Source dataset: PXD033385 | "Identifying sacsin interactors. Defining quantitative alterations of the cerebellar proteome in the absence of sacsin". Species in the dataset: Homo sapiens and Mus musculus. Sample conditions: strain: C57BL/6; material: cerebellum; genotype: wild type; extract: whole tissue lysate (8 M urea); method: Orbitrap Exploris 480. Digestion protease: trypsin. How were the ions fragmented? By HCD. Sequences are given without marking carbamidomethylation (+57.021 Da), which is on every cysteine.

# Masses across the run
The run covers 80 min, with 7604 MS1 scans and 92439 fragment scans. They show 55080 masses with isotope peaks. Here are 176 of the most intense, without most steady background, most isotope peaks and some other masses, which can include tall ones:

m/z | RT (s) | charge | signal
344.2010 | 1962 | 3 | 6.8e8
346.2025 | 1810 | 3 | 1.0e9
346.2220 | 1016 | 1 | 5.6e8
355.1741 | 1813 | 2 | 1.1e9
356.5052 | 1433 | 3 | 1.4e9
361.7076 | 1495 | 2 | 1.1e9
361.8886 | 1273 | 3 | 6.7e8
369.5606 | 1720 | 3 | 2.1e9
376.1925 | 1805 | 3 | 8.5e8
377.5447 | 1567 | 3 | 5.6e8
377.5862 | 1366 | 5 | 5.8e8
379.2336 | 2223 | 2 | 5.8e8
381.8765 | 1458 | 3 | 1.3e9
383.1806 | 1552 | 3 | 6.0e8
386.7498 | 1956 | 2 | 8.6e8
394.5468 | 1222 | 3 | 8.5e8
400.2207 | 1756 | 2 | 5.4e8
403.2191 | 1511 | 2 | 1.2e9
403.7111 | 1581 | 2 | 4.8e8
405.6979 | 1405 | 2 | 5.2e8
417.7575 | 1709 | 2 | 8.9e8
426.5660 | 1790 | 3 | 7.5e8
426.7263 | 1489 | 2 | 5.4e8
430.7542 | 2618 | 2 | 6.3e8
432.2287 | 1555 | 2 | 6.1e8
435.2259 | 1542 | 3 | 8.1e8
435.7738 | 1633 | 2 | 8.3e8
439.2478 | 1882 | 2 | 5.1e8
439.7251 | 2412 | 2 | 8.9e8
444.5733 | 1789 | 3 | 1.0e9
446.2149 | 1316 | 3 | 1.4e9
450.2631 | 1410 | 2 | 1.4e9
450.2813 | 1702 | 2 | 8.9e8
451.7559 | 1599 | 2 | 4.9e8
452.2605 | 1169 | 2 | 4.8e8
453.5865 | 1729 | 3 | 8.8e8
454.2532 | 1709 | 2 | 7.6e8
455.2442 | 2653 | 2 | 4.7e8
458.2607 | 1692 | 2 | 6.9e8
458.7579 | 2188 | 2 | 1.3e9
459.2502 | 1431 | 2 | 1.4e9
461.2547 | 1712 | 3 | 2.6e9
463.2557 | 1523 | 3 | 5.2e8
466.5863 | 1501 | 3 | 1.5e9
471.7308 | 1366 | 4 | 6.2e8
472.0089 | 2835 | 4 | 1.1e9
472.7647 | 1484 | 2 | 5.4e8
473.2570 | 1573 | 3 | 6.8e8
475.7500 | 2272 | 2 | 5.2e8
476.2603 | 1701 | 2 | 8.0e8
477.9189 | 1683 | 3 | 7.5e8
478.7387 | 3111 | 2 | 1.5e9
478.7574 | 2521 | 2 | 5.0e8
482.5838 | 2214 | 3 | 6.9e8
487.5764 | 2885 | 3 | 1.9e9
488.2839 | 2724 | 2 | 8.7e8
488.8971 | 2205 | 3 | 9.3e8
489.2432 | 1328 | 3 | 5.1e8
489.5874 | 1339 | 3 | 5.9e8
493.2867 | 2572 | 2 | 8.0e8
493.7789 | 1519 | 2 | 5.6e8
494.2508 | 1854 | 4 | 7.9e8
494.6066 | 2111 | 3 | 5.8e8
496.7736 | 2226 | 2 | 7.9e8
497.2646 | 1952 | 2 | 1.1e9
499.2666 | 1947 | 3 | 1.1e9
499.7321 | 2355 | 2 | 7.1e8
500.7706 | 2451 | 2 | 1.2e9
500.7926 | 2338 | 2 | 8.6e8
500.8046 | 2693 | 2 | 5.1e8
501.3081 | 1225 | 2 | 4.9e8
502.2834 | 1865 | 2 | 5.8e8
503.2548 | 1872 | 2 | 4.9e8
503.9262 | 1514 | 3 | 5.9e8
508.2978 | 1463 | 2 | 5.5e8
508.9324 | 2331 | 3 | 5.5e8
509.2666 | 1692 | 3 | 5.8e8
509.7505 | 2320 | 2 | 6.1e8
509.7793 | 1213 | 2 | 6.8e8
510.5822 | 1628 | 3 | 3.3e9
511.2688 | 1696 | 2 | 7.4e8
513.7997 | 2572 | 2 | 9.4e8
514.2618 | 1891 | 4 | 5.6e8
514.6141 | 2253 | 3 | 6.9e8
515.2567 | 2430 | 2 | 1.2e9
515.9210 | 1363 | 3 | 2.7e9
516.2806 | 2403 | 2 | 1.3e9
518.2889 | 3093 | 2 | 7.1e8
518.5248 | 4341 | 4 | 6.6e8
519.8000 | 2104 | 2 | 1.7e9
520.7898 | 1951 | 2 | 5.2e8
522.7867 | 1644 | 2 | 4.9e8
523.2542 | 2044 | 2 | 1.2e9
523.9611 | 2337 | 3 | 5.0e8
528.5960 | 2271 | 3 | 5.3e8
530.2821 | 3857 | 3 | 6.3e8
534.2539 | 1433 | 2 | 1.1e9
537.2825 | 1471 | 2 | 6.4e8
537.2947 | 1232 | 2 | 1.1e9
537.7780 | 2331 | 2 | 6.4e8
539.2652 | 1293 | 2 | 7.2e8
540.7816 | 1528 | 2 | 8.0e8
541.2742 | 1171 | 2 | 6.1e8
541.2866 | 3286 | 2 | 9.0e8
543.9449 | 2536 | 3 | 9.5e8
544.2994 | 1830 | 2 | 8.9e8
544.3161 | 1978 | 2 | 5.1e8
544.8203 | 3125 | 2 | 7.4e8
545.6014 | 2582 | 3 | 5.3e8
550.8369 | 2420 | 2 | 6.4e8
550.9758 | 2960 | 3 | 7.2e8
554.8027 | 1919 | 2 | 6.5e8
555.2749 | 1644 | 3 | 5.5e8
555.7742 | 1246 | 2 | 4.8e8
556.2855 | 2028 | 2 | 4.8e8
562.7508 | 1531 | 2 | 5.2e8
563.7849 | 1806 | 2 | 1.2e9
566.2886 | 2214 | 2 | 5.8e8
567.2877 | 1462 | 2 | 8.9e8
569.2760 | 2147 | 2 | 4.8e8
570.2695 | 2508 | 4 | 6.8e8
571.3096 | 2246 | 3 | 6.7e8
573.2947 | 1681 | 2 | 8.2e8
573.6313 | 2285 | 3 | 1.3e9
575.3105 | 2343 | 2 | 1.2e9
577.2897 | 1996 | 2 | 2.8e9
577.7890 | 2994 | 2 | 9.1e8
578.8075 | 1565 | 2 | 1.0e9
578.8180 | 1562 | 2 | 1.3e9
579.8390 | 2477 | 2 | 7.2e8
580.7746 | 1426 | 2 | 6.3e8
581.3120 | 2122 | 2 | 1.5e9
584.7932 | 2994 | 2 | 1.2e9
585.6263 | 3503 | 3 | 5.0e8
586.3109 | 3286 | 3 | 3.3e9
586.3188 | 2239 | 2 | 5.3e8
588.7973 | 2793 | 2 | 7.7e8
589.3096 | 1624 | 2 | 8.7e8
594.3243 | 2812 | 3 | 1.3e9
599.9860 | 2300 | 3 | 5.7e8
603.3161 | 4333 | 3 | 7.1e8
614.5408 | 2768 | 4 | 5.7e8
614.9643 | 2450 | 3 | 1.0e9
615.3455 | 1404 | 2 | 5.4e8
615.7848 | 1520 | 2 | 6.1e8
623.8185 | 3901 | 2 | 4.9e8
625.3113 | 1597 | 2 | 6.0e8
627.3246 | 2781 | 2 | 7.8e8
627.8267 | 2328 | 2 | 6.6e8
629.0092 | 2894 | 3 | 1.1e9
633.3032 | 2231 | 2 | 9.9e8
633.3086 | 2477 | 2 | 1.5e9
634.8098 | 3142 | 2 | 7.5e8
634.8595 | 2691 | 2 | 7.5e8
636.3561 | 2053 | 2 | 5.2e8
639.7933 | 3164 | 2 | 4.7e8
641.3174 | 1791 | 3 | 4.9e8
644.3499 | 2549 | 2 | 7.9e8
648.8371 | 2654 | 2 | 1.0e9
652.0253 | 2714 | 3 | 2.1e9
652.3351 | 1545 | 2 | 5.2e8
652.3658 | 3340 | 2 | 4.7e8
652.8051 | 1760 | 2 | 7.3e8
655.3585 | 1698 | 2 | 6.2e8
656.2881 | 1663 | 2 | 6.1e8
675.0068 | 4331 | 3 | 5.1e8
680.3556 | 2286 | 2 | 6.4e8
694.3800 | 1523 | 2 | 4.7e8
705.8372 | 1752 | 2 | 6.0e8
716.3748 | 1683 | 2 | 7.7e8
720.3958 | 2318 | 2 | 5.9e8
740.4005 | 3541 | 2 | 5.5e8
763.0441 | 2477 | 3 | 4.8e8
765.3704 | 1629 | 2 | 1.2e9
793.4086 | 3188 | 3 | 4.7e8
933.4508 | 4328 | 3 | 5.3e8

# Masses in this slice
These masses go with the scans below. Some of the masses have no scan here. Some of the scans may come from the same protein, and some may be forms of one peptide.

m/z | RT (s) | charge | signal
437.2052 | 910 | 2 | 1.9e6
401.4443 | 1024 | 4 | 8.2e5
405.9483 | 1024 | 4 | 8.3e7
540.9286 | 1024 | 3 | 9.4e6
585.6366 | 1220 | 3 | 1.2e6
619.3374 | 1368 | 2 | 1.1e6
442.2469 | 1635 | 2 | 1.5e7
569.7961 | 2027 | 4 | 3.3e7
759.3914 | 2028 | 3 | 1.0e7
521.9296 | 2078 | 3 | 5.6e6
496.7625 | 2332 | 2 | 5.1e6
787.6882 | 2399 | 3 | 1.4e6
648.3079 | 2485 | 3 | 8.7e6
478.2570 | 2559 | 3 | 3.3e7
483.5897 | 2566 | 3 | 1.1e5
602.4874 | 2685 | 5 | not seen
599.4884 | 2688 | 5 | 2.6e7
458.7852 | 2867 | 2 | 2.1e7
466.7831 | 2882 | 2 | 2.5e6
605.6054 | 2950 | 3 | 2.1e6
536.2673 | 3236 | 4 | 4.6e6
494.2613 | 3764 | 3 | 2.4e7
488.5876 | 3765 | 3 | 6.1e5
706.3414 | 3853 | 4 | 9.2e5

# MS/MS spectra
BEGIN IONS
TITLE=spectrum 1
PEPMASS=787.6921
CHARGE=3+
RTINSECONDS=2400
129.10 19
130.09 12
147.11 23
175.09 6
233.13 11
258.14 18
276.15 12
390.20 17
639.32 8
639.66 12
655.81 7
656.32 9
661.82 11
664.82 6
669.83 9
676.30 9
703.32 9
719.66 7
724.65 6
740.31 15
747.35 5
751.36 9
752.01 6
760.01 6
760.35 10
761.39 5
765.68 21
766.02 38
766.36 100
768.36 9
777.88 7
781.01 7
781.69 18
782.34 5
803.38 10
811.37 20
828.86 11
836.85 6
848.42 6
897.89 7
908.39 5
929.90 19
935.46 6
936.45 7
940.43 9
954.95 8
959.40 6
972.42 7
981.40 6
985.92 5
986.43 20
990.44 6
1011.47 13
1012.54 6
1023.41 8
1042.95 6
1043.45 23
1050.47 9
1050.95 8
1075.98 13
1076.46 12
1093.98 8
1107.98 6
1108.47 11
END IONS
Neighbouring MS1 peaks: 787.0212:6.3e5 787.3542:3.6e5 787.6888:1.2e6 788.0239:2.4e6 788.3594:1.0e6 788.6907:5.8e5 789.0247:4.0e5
Sequence: RYTM(ox)GDAPDFDRSQW(ox)LNEK
Conf.: 0.35
Fragment annotation:
y1-H2O: 129.10
y1-NH3: 130.09
y1: 147.11
y2-H2O: 258.14
y2: 276.15
y3: 390.20
y10++: 669.83
b6-CH4SO: 676.30
b6: 740.31
b7-CH4SO: 747.35
prec-CH4SO+++: 766.36
prec-H2O+++: 781.69
b14++: 828.86
b8: 908.39
b15++: 929.90
b16++: 986.43
b9: 1023.41
b17++: 1043.45
y18-H2O++: 1093.98
b18++: 1107.98
b18++ M+1: 1108.47

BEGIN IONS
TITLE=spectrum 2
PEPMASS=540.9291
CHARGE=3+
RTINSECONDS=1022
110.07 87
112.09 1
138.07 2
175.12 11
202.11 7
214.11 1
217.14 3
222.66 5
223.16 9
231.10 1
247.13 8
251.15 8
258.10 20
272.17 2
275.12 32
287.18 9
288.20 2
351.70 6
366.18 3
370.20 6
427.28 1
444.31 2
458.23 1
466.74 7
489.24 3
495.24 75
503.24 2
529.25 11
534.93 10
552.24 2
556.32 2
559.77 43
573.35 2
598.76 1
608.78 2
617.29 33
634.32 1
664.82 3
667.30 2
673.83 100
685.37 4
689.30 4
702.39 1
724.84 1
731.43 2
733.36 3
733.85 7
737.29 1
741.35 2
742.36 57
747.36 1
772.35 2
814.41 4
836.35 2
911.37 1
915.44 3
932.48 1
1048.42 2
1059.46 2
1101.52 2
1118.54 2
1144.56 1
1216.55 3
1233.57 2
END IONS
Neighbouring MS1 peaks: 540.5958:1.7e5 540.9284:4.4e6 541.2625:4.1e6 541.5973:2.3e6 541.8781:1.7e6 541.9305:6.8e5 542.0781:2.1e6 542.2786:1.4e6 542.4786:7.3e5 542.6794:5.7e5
Sequence: HHLDGETEEERIR
Conf.: 0.99
Fragment annotation:
H immonium: 110.07
R-NH3 immonium: 112.09
b2++: 138.07
y1: 175.12
y3++: 222.66
HL-CO internal: 223.16
ET internal: 231.10
a2: 247.13
HL internal: 251.15
b2: 275.12
y4++: 287.18
y2: 288.20
y5++: 351.70
HLD internal: 366.18
b3-H2O: 370.20
y3-NH3: 427.28
y3: 444.31
y7-NH3++: 458.23
y7++: 466.74
y12+++: 495.24
b4: 503.24
prec-H2O+++: 534.93
y4-NH3: 556.32
y9++: 559.77
y4: 573.35
y10-NH3++: 608.78
y10++: 617.29
y11-H2O++: 664.82
y11++: 673.83
y5-NH3: 685.37
b6: 689.30
y5: 702.39
y12-H2O++: 733.36
y12-NH3++: 733.85
y12++: 742.36
y6-NH3: 814.41
y7: 932.48
b9: 1048.42
y9-NH3: 1101.52
y9: 1118.54
y10-NH3: 1216.55
y10: 1233.57

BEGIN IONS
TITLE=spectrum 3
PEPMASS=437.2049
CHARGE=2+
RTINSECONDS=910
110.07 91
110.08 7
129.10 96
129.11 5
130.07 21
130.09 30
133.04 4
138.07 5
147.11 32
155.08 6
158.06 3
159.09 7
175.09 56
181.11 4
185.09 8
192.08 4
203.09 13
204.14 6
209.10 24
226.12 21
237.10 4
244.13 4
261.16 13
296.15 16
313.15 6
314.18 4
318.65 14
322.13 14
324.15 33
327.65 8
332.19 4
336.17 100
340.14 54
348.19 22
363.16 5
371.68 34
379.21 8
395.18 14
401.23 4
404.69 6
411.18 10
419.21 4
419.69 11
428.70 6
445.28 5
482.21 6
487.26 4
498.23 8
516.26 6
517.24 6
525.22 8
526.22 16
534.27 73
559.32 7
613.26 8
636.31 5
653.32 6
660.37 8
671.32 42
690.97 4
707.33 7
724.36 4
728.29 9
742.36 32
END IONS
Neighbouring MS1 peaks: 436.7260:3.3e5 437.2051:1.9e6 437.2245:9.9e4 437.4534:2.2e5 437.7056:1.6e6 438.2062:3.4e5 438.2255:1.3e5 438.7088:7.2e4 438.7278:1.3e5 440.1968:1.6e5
Sequence: MAHWSNK
Conf.: 0.99
Fragment annotation:
H immonium: 110.07
y1-H2O: 129.10
y1-NH3: 130.09
y1: 147.11
W immonium: 159.09
a2: 175.09
AH-CO internal: 181.11
b2: 203.09
AH internal: 209.10
y2-NH3: 244.13
y2: 261.16
HW-CO internal: 296.15
b3-H2O: 322.13
HW internal: 324.15
y5-NH3++: 327.65
y5++: 336.17
b3: 340.14
y3: 348.19
y6++: 371.68
AHW internal: 395.18
HWS internal: 411.18
a4: 498.23
y4-H2O: 516.26
y4-NH3: 517.24
HWSN internal: 525.22
b4: 526.22
y4: 534.27
b5: 613.26
y5-H2O: 653.32
y5: 671.32
y6: 742.36

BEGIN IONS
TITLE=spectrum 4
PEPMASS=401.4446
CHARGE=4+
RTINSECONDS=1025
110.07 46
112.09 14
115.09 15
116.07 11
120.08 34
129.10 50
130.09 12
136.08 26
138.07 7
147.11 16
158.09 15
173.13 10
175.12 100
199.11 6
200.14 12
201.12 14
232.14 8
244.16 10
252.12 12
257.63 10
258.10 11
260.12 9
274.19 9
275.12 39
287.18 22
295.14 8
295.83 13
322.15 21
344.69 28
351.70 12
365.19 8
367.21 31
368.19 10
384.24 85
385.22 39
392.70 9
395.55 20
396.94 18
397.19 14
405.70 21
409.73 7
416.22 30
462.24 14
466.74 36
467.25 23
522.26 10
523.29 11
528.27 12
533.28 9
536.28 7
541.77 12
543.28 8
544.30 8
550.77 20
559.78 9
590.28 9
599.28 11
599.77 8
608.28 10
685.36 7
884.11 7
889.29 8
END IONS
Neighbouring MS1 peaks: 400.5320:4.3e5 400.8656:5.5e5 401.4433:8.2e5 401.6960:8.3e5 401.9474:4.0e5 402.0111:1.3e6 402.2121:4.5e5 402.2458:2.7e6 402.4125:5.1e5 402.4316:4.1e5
Against scan 2, the neutral mass is about 18.02 Da lighter. Recurring here: scan 2's b2, b2++, y1, y4++, y5++ and y7++. Moved by the same mass, divided by the ion's charge: scan 2's y9++ to 550.77, y10++ to 608.28.
Sequence: HHLDGE(-h2o)TEEERIR
Conf.: 0.75
Close rivals: HHLDGET(-h2o)EEERIR (0.05); HHLD(-h2o)GETEEERIR (0.05)
Fragment annotation (best match):
H immonium: 110.07
R-NH3 immonium: 112.09
b2++: 138.07
y1-NH3: 158.09
y1: 175.12
b4++: 252.12
b2: 275.12
y4++: 287.18
y5++: 351.70
prec-H2O++++: 396.94
prec-NH3++++: 397.19
y6++: 416.22
y7++: 466.74
y8++: 522.26
y9-H2O++: 541.77
y9++: 550.77
y10-H2O++: 599.28
y10-NH3++: 599.77
y10++: 608.28
y5-NH3: 685.36

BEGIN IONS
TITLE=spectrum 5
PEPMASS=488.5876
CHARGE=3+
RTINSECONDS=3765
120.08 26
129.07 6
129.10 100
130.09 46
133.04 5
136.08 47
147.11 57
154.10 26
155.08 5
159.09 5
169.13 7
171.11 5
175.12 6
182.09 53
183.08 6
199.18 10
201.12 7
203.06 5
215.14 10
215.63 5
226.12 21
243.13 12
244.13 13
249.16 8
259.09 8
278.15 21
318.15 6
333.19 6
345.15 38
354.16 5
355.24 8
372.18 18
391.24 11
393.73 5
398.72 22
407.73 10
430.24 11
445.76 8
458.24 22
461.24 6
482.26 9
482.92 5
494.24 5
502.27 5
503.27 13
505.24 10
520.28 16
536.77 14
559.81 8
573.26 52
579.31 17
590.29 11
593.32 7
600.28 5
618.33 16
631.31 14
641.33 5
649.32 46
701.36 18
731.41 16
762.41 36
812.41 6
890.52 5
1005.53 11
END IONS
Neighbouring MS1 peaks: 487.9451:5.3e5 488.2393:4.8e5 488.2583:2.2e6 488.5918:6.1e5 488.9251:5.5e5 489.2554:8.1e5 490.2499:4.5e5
Sequence: (pyro)-QAYIDKLEELMK
Conf.: 0.99
Fragment annotation:
y1-H2O: 129.10
y1-NH3: 130.09
Y immonium: 136.08
y1: 147.11
a2: 155.08
b2: 183.08
y2: 278.15
a3: 318.15
LEE internal: 372.18
y3: 391.24
y7++: 445.76
prec-NH3+++: 482.92
y4-H2O: 502.27
y8++: 503.27
y4: 520.28
y9++: 559.81
y5-H2O: 631.31
y10++: 641.33
y5: 649.32
y6: 762.41
y8: 1005.53

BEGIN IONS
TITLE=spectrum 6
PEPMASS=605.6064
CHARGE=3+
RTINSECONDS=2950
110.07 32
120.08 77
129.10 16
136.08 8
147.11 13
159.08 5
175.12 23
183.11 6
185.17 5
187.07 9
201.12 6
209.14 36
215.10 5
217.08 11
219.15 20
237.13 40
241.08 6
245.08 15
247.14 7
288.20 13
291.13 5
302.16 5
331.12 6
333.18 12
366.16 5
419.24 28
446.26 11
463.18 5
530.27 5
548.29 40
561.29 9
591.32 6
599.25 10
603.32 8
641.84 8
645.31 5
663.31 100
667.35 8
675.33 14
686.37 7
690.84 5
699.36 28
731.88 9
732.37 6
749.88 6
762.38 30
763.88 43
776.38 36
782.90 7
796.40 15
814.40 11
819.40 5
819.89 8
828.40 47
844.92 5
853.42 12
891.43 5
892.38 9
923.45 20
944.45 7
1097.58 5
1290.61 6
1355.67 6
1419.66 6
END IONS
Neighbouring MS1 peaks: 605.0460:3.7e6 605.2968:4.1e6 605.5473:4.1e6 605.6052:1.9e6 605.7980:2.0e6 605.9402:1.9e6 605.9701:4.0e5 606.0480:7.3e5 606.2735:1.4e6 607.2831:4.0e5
Sequence: VFGEESNEFTNDLGEK
Conf.: 0.99
Fragment annotation:
F immonium: 120.08
y1-H2O: 129.10
y1: 147.11
a2: 219.15
b2: 247.14
ESN internal: 331.12
y3: 333.18
y4: 446.26
FGEE internal: 463.18
y5: 561.29
y6: 675.33
y7: 776.38
b8: 892.38
y8: 923.45

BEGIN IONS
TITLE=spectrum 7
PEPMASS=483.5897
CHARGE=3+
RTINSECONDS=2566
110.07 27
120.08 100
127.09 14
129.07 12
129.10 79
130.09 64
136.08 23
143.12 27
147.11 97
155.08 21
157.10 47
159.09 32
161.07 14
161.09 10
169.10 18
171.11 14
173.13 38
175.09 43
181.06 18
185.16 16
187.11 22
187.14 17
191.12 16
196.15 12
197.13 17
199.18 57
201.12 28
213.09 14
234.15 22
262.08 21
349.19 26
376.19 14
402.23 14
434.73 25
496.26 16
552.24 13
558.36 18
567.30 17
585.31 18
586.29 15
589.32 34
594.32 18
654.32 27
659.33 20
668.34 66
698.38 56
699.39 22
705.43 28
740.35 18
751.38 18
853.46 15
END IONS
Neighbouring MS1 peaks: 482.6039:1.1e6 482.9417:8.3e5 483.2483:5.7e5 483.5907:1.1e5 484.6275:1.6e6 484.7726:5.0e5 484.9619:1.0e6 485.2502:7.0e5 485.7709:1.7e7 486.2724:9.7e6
Sequence: ILREEGPSAFW(ox)K
Conf.: 0.90
Fragment annotation:
F immonium: 120.08
GP-CO internal: 127.09
y1-H2O: 129.10
y1-NH3: 130.09
y1: 147.11
GP internal: 155.08
W immonium: 159.09
a2: 199.18
y2: 349.19
y6++: 376.19
y3: 496.26
y4: 567.30
y5: 654.32
y11-H2O++: 659.33
y11++: 668.34
b6: 698.38
y6: 751.38

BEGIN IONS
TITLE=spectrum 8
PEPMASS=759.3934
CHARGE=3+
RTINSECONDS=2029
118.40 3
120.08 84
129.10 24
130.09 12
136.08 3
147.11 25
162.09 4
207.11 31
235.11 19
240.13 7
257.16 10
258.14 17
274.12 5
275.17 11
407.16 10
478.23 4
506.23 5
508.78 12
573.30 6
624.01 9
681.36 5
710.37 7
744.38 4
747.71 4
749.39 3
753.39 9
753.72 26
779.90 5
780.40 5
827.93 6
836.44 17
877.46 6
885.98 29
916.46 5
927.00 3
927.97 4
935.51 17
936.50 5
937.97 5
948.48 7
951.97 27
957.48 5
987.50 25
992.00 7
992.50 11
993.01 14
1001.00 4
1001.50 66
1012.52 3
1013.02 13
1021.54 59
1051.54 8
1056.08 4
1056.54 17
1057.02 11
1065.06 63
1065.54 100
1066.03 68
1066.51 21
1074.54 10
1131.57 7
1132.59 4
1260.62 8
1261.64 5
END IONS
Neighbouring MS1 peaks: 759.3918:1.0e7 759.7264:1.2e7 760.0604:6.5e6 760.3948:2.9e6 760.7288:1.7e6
Sequence: FSGDVVLAARDEERGQTAVQK
Conf.: 0.99
Fragment annotation:
F immonium: 120.08
y1-H2O: 129.10
y1-NH3: 130.09
y1: 147.11
a2: 207.11
b2: 235.11
y2-H2O: 257.16
y2-NH3: 258.14
b3-H2O: 274.12
y2: 275.17
b4: 407.16
a5: 478.23
b5: 506.23
b10++: 508.78
y10++: 573.30
y19+++: 681.36
y20+++: 710.37
y13++: 744.38
prec-H2O+++: 753.39
prec-NH3+++: 753.72
y14++: 779.90
y14++ M+1: 780.40
y15-NH3++: 827.93
y15++: 836.44
y16-NH3++: 877.46
y16++: 885.98
b17++: 916.46
y17-NH3++: 927.00
y17++: 935.51
b18++: 951.97
b19-H2O++: 992.50
y18++: 993.01
b19++: 1001.50
y19-H2O++: 1012.52
y19-NH3++: 1013.02
y19++: 1021.54
b20-H2O++: 1056.54
b20-NH3++: 1057.02
y20++: 1065.06
b20++: 1065.54
b11: 1131.57
b12: 1260.62

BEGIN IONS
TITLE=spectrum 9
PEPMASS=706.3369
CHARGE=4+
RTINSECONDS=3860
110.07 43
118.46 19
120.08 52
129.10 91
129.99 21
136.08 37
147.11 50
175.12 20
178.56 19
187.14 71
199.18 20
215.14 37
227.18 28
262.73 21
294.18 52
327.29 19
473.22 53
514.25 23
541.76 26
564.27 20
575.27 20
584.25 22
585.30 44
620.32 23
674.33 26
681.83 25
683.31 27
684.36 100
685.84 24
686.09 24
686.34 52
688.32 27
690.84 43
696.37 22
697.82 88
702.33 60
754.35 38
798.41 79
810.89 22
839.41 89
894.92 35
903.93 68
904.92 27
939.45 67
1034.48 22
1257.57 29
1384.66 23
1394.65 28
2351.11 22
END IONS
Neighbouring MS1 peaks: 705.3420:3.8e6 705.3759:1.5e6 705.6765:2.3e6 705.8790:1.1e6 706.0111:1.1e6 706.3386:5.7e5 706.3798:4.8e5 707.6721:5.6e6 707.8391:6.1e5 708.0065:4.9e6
Sequence: ERVEAVNM(ox)AEGIIHDTETKMEEFK
Conf.: 0.99
Fragment annotation:
H immonium: 110.07
F immonium: 120.08
y1-H2O: 129.10
y1: 147.11
II-CO internal: 199.18
II internal: 227.18
y2: 294.18
b8++: 473.22
b4: 514.25
b10-H2O++: 564.27
b5: 585.30
y5: 683.31
b6: 684.36
y11++: 697.82
y12++: 754.35
b7: 798.41
y13++: 810.89
y14++: 839.41
y15-H2O++: 894.92
y15++: 903.93
y16++: 939.45
y10: 1257.57
y11: 1394.65

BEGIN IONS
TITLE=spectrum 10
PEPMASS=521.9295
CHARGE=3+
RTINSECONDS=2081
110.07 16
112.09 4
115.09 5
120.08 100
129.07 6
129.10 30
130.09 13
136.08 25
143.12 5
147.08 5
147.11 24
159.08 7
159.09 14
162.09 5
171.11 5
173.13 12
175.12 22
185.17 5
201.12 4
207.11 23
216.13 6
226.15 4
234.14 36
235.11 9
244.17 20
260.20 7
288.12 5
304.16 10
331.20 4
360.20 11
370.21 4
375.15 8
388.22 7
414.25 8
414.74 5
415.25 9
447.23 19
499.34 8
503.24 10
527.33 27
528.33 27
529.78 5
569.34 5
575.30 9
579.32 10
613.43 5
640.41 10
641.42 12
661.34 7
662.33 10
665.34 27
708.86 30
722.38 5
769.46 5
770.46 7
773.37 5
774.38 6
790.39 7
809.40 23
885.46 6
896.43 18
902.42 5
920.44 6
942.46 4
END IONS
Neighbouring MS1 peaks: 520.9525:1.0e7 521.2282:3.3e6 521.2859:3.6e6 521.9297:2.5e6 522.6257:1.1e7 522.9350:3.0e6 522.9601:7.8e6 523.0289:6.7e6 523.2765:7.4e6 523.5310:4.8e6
Against scan 8, this peptide measures about 712.39 Da lighter. Shared peaks include scan 8's b2. Moved by the same mass, divided by the ion's charge: scan 8's y16++ to 529.78 (y9++ here), y17++ to 579.32 (y10++ here), y19++ to 665.34 (y12++ here), y20++ to 708.86 (y13++ here).
Sequence: FSGDVVLAARDEER
Conf.: 0.90
Fragment annotation:
R-NH3 immonium: 112.09
F immonium: 120.08
y1: 175.12
a2: 207.11
b2: 235.11
y2: 304.16
y9++: 529.78
y10++: 579.32
y12++: 665.34
y13++: 708.86
y8-NH3: 942.46

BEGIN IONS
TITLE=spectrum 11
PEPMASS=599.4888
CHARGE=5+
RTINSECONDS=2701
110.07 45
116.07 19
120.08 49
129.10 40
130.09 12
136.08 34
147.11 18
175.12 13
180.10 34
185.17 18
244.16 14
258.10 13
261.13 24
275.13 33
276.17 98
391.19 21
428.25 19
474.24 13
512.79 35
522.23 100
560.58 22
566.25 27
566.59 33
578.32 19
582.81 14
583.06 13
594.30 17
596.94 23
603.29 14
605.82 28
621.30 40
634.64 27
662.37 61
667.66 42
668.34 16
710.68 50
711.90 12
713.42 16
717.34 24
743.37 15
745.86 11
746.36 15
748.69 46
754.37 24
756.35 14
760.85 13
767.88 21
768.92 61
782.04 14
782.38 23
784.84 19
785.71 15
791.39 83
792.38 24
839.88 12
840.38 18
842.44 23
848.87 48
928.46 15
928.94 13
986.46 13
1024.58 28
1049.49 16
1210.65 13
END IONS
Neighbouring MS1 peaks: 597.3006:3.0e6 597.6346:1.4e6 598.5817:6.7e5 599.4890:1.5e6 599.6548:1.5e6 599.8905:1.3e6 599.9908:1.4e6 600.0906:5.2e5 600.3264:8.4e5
Sequence: HHLDGETEEERIRADIVENQVMDTR with an M+1 precursor
Conf.: 0.85
Fragment annotation:
H immonium: 110.07
y1: 175.12
b2: 275.13
y2: 276.17
y3: 391.19
y4: 522.23
b15+++: 596.94
y5-H2O: 603.29
y5: 621.30
b16+++: 634.64
b17+++: 667.66
b18+++: 710.68
b19+++: 748.69
b20+++: 791.39

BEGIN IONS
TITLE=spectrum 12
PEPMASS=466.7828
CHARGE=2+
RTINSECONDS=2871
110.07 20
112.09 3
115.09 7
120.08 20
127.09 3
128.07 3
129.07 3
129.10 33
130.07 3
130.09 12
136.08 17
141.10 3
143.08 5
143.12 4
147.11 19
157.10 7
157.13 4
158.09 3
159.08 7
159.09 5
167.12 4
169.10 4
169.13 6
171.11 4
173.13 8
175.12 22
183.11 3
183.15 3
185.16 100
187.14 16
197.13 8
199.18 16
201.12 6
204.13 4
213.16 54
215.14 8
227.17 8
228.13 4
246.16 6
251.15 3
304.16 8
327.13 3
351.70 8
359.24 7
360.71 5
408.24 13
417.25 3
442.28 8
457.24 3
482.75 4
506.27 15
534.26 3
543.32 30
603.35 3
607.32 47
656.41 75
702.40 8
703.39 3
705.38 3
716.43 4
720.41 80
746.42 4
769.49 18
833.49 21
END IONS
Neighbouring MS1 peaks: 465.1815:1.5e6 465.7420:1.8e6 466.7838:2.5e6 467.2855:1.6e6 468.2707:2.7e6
Sequence: VLLTM(ox)IAR
Conf.: 0.99
Fragment annotation:
R-NH3 immonium: 112.09
y1-NH3: 158.09
y1: 175.12
a2: 185.16
LT-CO internal: 187.14
LT-H2O internal: 197.13
LL-CO internal: 199.18
b2: 213.16
LT internal: 215.14
LL internal: 227.17
y2: 246.16
y5++: 304.16
y6-H2O++: 351.70
y3: 359.24
y6++: 360.71
y7++: 417.25
y4-CH4SO: 442.28
y4: 506.27
y5-CH4SO: 543.32
y5: 607.32
y6-CH4SO: 656.41
y6-H2O: 702.40
y6: 720.41
y7-CH4SO: 769.49
y7: 833.49

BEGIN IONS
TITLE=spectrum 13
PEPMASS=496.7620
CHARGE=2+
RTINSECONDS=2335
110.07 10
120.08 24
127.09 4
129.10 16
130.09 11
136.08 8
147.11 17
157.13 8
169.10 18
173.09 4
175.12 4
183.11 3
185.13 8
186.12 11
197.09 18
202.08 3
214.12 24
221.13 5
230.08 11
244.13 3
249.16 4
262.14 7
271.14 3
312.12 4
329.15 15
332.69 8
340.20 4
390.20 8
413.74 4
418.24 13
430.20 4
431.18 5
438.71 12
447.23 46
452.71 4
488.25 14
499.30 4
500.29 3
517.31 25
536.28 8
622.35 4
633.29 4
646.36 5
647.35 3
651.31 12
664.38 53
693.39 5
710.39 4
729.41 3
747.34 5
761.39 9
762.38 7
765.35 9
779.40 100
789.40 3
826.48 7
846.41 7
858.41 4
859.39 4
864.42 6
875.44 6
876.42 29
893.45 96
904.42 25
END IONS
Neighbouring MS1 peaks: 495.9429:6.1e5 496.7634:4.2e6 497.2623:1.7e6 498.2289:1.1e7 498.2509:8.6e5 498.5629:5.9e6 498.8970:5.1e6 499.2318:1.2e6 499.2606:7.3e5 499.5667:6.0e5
Sequence: VNDFVRDK
Conf.: 0.99
Fragment annotation:
F immonium: 120.08
y1-H2O: 129.10
y1-NH3: 130.09
y1: 147.11
a2: 186.12
b2-NH3: 197.09
ND-CO internal: 202.08
b2: 214.12
ND internal: 230.08
y2-H2O: 244.13
y2: 262.14
b3-NH3: 312.12
b3: 329.15
y5++: 332.69
y6++: 390.20
y3: 418.24
y7-NH3++: 438.71
y7++: 447.23
prec-NH3++: 488.25
y4-H2O: 499.30
y4-NH3: 500.29
y4: 517.31
y5-H2O: 646.36
y5-NH3: 647.35
y5: 664.38
y6-H2O: 761.39
y6-NH3: 762.38
y6: 779.40
b7: 846.41
y7-H2O: 875.44
y7-NH3: 876.42
y7: 893.45

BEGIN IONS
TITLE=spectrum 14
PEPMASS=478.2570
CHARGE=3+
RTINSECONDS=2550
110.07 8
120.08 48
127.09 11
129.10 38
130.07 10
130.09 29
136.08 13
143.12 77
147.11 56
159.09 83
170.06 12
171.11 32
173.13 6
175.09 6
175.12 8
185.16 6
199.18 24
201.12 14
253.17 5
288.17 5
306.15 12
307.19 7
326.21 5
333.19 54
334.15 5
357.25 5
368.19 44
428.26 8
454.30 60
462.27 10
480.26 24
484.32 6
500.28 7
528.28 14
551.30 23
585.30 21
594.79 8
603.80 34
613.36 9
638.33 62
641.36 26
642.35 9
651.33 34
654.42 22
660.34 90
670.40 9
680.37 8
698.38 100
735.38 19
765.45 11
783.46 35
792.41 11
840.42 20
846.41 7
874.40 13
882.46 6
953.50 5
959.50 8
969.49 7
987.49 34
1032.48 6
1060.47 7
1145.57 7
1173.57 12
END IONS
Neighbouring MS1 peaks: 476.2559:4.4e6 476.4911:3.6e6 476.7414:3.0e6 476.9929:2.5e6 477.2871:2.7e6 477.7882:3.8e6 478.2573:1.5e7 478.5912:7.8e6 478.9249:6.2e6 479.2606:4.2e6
Compared with scan 7, this peptide measures about 16.00 Da lighter. Shared peaks include scan 7's b6 and y1. Moved by the same mass: scan 7's y2 to 333.19, y3 to 480.26, y4 to 551.30, y5 to 638.33, y6 to 735.38.
Sequence: ILREEGPSAFWK
Conf.: 0.99
Fragment annotation:
F immonium: 120.08
y1-H2O: 129.10
y1-NH3: 130.09
y1: 147.11
W immonium: 159.09
a2: 199.18
y2: 333.19
FW internal: 334.15
y6++: 368.19
y3: 480.26
y4: 551.30
y10-H2O++: 594.79
y10++: 603.80
a5: 613.36
y5: 638.33
b5: 641.36
y11-H2O++: 651.33
y11++: 660.34
b6-H2O: 680.37
b6: 698.38
y6: 735.38
y7: 792.41
b8: 882.46
b9: 953.50
y9-H2O: 1032.48

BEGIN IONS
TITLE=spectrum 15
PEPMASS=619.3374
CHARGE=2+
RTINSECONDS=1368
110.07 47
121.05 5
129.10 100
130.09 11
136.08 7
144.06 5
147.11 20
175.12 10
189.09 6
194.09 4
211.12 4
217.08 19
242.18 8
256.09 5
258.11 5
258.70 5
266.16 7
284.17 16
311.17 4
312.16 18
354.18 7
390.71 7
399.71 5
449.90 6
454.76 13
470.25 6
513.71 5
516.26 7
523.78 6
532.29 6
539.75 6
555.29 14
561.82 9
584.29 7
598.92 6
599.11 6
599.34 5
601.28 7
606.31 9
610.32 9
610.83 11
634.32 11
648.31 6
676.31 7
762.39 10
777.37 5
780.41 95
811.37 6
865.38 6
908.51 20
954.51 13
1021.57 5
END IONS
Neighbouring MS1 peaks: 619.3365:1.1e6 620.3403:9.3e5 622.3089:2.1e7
Sequence: DTIKPVNWHK
Conf.: 0.99
Fragment annotation:
H immonium: 110.07
y1-H2O: 129.10
y1-NH3: 130.09
y1: 147.11
a2: 189.09
b2: 217.08
IK internal: 242.18
y2-H2O: 266.16
y2: 284.17
PVN internal: 311.17
b3-H2O: 312.16
y6++: 390.71
y7++: 454.76
y3: 470.25
y9++: 561.82
y4: 584.29
prec-NH3++: 610.83
y6: 780.41
y7: 908.51
b8: 954.51

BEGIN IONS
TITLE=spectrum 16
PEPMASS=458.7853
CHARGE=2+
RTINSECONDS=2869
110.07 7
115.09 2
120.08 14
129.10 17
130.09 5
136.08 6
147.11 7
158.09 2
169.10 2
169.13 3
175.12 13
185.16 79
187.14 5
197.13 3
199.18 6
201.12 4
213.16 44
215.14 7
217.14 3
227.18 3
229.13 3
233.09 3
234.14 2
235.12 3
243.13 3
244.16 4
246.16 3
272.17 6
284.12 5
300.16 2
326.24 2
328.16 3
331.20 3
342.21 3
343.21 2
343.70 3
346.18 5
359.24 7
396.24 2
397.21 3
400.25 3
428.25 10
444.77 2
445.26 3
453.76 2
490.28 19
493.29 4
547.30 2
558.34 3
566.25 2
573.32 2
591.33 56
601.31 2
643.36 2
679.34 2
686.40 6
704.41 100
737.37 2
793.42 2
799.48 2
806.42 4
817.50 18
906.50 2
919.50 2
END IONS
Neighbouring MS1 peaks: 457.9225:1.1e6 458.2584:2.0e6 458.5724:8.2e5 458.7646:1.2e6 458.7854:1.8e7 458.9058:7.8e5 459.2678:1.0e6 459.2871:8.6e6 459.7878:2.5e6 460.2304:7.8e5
Relative to scan 12, this peptide measures about 16.00 Da lighter. Recurring here: scan 12's b2, y1, y2 and y3. Moved by the same mass: scan 12's y4 to 490.28, y5 to 591.33, y6 to 704.41, y7 to 817.50.
Sequence: VLLTMIAR
Conf.: 0.99
Fragment annotation:
y1-NH3: 158.09
y1: 175.12
a2: 185.16
LT-CO internal: 187.14
LT-H2O internal: 197.13
LL-CO internal: 199.18
b2: 213.16
LT internal: 215.14
LL internal: 227.18
y2-NH3: 229.13
TM internal: 233.09
y2: 246.16
b3: 326.24
y3-NH3: 342.21
y6-H2O++: 343.70
LTM internal: 346.18
y3: 359.24
y7-H2O++: 400.25
y4: 490.28
y5-H2O: 573.32
y5: 591.33
y6-H2O: 686.40
y6: 704.41
y7-H2O: 799.48
y7: 817.50
Likely co-fragmented peptide: VKLEGHELPADLPPHLIPPSK/5 at m/z 458.26, with y1 147.11, y2 234.14, y3 331.20, y4 428.25, b7 793.42, b8 906.50

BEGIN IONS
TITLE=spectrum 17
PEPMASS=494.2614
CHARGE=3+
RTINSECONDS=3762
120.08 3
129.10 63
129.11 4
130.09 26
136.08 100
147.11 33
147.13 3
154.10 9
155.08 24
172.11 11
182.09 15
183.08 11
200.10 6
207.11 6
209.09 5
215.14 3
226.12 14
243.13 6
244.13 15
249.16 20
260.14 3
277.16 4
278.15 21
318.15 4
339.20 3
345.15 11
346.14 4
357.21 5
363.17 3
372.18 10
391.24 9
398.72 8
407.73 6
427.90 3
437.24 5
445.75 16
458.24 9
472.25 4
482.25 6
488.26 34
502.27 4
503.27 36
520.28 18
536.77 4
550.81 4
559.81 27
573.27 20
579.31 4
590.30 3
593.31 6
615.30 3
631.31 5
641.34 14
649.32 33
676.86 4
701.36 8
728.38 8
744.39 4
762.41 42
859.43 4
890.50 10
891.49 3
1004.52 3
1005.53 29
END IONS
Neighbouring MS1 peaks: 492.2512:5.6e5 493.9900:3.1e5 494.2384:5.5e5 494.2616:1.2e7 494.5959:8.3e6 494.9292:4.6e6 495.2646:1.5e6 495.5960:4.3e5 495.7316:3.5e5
Against scan 5, this peptide measures about 17.02 Da heavier. The peaks in common include scan 5's y4, y5, y6, y7++, y8, y8++, y9++ and y10++. Shifted by that mass: that scan's b2 to 200.10.
Sequence: QAYIDKLEELMK
Conf.: 0.99
Fragment annotation:
y1-H2O: 129.10
y1-NH3: 130.09
Y immonium: 136.08
y1: 147.11
a2: 172.11
b2-H2O: 182.09
b2-NH3: 183.08
b2: 200.10
LE-CO internal: 215.14
LE internal: 243.13
DK internal: 244.13
YI-CO internal: 249.16
y2-H2O: 260.14
YI internal: 277.16
y2: 278.15
b3-H2O: 345.15
b3-NH3: 346.14
IDK internal: 357.21
b3: 363.17
LEE internal: 372.18
y3: 391.24
b7-H2O++: 407.73
y10+++: 427.90
y7-NH3++: 437.24
y7++: 445.75
b4-H2O: 458.24
b8-H2O++: 472.25
prec-H2O+++: 488.26
y4-H2O: 502.27
y8++: 503.27
y4: 520.28
b9-H2O++: 536.77
y9-H2O++: 550.81
y9++: 559.81
b5-H2O: 573.27
b10-H2O++: 593.31
y5-H2O: 631.31
y10++: 641.34
y5: 649.32
y11++: 676.86
b6-H2O: 701.36
y6-H2O: 744.39
y6: 762.41
y7: 890.50
y8: 1005.53

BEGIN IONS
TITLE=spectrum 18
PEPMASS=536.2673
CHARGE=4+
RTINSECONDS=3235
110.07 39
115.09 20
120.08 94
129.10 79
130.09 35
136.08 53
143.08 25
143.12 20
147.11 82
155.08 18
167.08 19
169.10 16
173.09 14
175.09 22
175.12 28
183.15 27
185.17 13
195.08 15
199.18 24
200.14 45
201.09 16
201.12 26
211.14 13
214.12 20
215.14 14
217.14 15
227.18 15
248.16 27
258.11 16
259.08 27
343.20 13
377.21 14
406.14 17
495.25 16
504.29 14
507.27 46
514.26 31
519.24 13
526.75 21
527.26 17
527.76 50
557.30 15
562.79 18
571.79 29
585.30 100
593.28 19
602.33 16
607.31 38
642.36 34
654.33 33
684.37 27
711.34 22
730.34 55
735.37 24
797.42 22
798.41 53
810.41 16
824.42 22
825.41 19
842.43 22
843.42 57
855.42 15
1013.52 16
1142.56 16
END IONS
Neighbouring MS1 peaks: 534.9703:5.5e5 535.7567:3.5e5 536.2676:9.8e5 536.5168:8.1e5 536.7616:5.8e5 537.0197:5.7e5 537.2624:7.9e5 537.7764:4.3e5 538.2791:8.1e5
Compared with scan 9, the neutral mass is about 680.28 Da lighter. Recurring here: that scan's b4, b5, b6, b7 and y1.
Sequence: ERVEAVNMAEGIIHDTETK
Conf.: 0.99
Fragment annotation:
H immonium: 110.07
y1-H2O: 129.10
y1-NH3: 130.09
y1: 147.11
y2: 248.16
AEG internal: 258.11
y9++: 507.27
b4: 514.26
a5: 557.30
y10-H2O++: 562.79
y10++: 571.79
b5: 585.30
y5: 593.28
y11++: 607.31
b6: 684.37
y6: 730.34
b7: 798.41
y7-H2O: 825.41
y7: 843.42
y9: 1013.52
y10: 1142.56

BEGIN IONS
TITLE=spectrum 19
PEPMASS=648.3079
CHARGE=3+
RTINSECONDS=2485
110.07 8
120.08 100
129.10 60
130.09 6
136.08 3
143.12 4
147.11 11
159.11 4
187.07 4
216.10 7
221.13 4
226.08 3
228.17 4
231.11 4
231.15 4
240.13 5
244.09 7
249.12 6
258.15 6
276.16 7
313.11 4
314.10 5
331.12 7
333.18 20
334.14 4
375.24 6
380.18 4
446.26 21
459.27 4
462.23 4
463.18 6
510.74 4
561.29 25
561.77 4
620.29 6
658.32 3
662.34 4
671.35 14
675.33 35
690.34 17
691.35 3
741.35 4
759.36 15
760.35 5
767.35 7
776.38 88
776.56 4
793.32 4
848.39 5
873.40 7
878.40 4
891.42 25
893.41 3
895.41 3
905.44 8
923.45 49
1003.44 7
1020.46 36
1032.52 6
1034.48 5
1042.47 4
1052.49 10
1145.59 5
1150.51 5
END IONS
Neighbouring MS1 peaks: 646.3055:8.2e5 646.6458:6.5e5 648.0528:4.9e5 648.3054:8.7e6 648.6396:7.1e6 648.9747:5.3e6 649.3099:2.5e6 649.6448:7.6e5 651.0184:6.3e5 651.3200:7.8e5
Relative to scan 6, this peptide measures about 128.10 Da heavier. The peaks in common include scan 6's y1, y3, y4, y6, y7 and y8. Moved by the same mass: scan 6's b2 to 375.24 (b3 here), b8 to 1020.46 (b9 here).
Sequence: KVFGEESNEFTNDLGEK
Conf.: 0.99
Fragment annotation:
F immonium: 120.08
y1-H2O: 129.10
y1-NH3: 130.09
y1: 147.11
GE internal: 187.07
TN internal: 216.10
FT-CO internal: 221.13
NE-H2O internal: 226.08
b2: 228.17
FT-H2O internal: 231.11
NE internal: 244.09
FT internal: 249.12
y2-H2O: 258.15
y2: 276.16
ESN-H2O internal: 313.11
ESN internal: 331.12
y3: 333.18
FGE internal: 334.14
b3: 375.24
y4: 446.26
y8++: 462.23
FGEE internal: 463.18
b9++: 510.74
y6: 675.33
b6: 690.34
b7-H2O: 759.36
b7-NH3: 760.35
y7: 776.38
b8-H2O: 873.40
b8: 891.42
y8-H2O: 905.44
y8: 923.45
b9-NH3: 1003.44
b9: 1020.46
y9-H2O: 1034.48
y9: 1052.49
b10-NH3: 1150.51

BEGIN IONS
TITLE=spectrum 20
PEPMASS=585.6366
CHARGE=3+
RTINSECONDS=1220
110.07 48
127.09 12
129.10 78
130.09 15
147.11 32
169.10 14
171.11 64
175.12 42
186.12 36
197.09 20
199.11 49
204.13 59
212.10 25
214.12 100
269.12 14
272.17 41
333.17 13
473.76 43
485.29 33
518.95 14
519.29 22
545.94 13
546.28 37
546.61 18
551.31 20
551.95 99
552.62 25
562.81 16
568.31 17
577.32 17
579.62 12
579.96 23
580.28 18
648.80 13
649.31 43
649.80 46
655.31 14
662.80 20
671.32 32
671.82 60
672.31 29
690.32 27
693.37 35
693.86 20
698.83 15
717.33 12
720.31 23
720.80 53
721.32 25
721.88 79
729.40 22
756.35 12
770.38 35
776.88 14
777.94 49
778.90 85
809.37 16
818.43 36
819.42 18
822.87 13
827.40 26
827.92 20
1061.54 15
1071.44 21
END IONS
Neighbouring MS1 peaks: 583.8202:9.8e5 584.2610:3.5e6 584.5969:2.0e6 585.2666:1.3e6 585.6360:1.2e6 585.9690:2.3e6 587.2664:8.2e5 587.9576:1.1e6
Sequence: TPNGPNIDKKEDLEGK
Conf.: 0.99
Fragment annotation:
y1-H2O: 129.10
y1-NH3: 130.09
y1: 147.11
a2: 171.11
y2-H2O: 186.12
b2: 199.11
y2: 204.13
PNG internal: 269.12
y3: 333.17
y8++: 473.76
y15+++: 551.95
PNIDK internal: 568.31
prec-H2O+++: 579.62
prec-NH3+++: 579.96
b12++: 655.31
y6-H2O: 672.31
y6: 690.32
y12++: 693.37
y13++: 721.88
y14-NH3++: 770.38
y14++: 778.90
b8: 809.37
y7: 818.43
y9: 1061.54

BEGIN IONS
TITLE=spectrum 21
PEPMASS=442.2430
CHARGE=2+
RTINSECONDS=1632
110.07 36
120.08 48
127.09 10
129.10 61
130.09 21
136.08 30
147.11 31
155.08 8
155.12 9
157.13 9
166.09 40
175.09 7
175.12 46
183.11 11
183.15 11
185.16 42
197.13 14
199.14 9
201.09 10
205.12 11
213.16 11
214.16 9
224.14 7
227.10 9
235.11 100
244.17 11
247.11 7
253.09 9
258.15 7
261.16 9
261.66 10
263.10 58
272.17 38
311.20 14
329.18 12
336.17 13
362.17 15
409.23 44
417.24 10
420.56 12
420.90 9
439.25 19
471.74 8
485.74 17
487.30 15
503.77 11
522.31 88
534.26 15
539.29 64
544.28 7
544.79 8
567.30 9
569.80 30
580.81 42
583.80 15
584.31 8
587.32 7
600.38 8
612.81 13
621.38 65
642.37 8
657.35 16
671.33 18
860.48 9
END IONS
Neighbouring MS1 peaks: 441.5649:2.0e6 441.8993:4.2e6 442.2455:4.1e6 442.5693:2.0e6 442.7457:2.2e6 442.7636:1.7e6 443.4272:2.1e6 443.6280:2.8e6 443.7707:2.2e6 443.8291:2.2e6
Sequence: DFVLHPR
Conf.: 0.98
Fragment annotation:
H immonium: 110.07
F immonium: 120.08
y1: 175.12
VL-CO internal: 185.16
VL internal: 213.16
a2: 235.11
y4++: 261.66
b2: 263.10
y2: 272.17
y5++: 311.20
b3: 362.17
y3: 409.23
y4: 522.31
y5: 621.38

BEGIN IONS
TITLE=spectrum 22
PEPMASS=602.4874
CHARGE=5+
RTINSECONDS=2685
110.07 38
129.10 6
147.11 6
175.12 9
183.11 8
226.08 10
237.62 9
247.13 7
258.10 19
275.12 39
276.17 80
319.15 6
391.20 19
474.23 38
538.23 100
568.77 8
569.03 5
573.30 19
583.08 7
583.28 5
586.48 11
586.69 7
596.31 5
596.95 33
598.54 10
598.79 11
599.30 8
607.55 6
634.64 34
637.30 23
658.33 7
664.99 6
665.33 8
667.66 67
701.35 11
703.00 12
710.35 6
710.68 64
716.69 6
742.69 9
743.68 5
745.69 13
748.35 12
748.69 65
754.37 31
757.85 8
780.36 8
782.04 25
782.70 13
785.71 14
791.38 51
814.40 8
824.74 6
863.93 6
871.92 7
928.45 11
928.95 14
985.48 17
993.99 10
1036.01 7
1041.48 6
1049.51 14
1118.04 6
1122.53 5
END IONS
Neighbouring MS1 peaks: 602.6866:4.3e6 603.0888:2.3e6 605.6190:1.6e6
Sequence: HHLDGETEEERIRADIVENQVM(ox)DTR
Conf.: 0.90
Fragment annotation:
H immonium: 110.07
y1: 175.12
a2: 247.13
b2: 275.12
y2: 276.17
y5++: 319.15
y3: 391.20
y4-CH4SO: 474.23
y4: 538.23
y5-CH4SO: 573.30
b15+++: 596.95
b16+++: 634.64
y5: 637.30
b17+++: 667.66
b18+++: 710.68
b19+++: 748.69
b20+++: 791.38
b19++: 1122.53

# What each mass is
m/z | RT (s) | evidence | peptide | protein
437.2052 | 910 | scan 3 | MAHWSNK | Gstm1
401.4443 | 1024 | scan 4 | HHLDGE(-h2o)TEEERIR (site uncertain) | Gstm1
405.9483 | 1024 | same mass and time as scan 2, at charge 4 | HHLDGETEEERIR | Gstm1
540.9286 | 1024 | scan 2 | HHLDGETEEERIR | Gstm1
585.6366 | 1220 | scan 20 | TPNGPNIDKKEDLEGK | Hsph1
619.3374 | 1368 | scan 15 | DTIKPVNWHK | Tmem30a
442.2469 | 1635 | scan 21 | DFVLHPR | Nedd4
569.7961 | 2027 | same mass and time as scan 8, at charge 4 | FSGDVVLAARDEERGQTAVQK | Cbr1
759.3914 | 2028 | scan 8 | FSGDVVLAARDEERGQTAVQK | Cbr1
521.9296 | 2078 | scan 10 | FSGDVVLAARDEER | Cbr1
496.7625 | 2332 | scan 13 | VNDFVRDK | Slc25a12 (or a close relative)
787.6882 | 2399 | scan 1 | RYTM(ox)GDAPDFDRSQW(ox)LNEK (only a guess) | Gstm1, if the peptide is right
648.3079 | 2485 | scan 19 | KVFGEESNEFTNDLGEK | Inpp1
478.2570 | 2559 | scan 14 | ILREEGPSAFWK | Slc25a12
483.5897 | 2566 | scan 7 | ILREEGPSAFW(ox)K | Slc25a12
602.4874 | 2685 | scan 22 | HHLDGETEEERIRADIVENQVM(ox)DTR | Gstm1
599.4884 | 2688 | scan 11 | HHLDGETEEERIRADIVENQVMDTR with an M+1 precursor | Gstm1
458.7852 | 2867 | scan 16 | VLLTMIAR | Sec22b
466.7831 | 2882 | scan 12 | VLLTM(ox)IAR | Sec22b
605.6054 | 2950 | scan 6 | VFGEESNEFTNDLGEK | Inpp1
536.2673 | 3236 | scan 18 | ERVEAVNMAEGIIHDTETK | Hspa9
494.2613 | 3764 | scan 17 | QAYIDKLEELMK | Hsph1
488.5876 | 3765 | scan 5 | (pyro)-QAYIDKLEELMK | Hsph1
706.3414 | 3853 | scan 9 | ERVEAVNM(ox)AEGIIHDTETKMEEFK | Hspa9

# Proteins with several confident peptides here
- Scans 2, 3, 4, 11 and 22: 3 peptides of Glutathione S-transferase Mu 1 (Gstm1, P10649). These scans cover residues 84-108 and 212-218 of its 218 residues. Scan 1 may belong here too.
- Scans 5, 17 and 20: 2 peptides of Heat shock protein 105 kDa (Hsph1, Q61699). These scans cover residues 687-698 and 816-831 of its 858 residues.
- Scans 6 and 19: 2 peptides of Inositol polyphosphate 1-phosphatase (Inpp1, P49442). These scans cover residues 75-91 of its 396 residues.
- Scans 7, 13 and 14: 2 peptides of Electrogenic aspartate/glutamate antiporter SLC25A12, mitochondrial (Slc25a12, Q8BH59). These scans cover residues 409-416 and 567-578 of its 677 residues. 1 of the peptides could also come from a close relative.
- Scans 8 and 10: 2 peptides of Carbonyl reductase [NADPH] 1 (Cbr1, P48758). These scans cover residues 29-49 of its 277 residues.
- Scans 9 and 18: 2 peptides of Stress-70 protein, mitochondrial (Hspa9, P38647). These scans cover residues 577-600 of its 679 residues.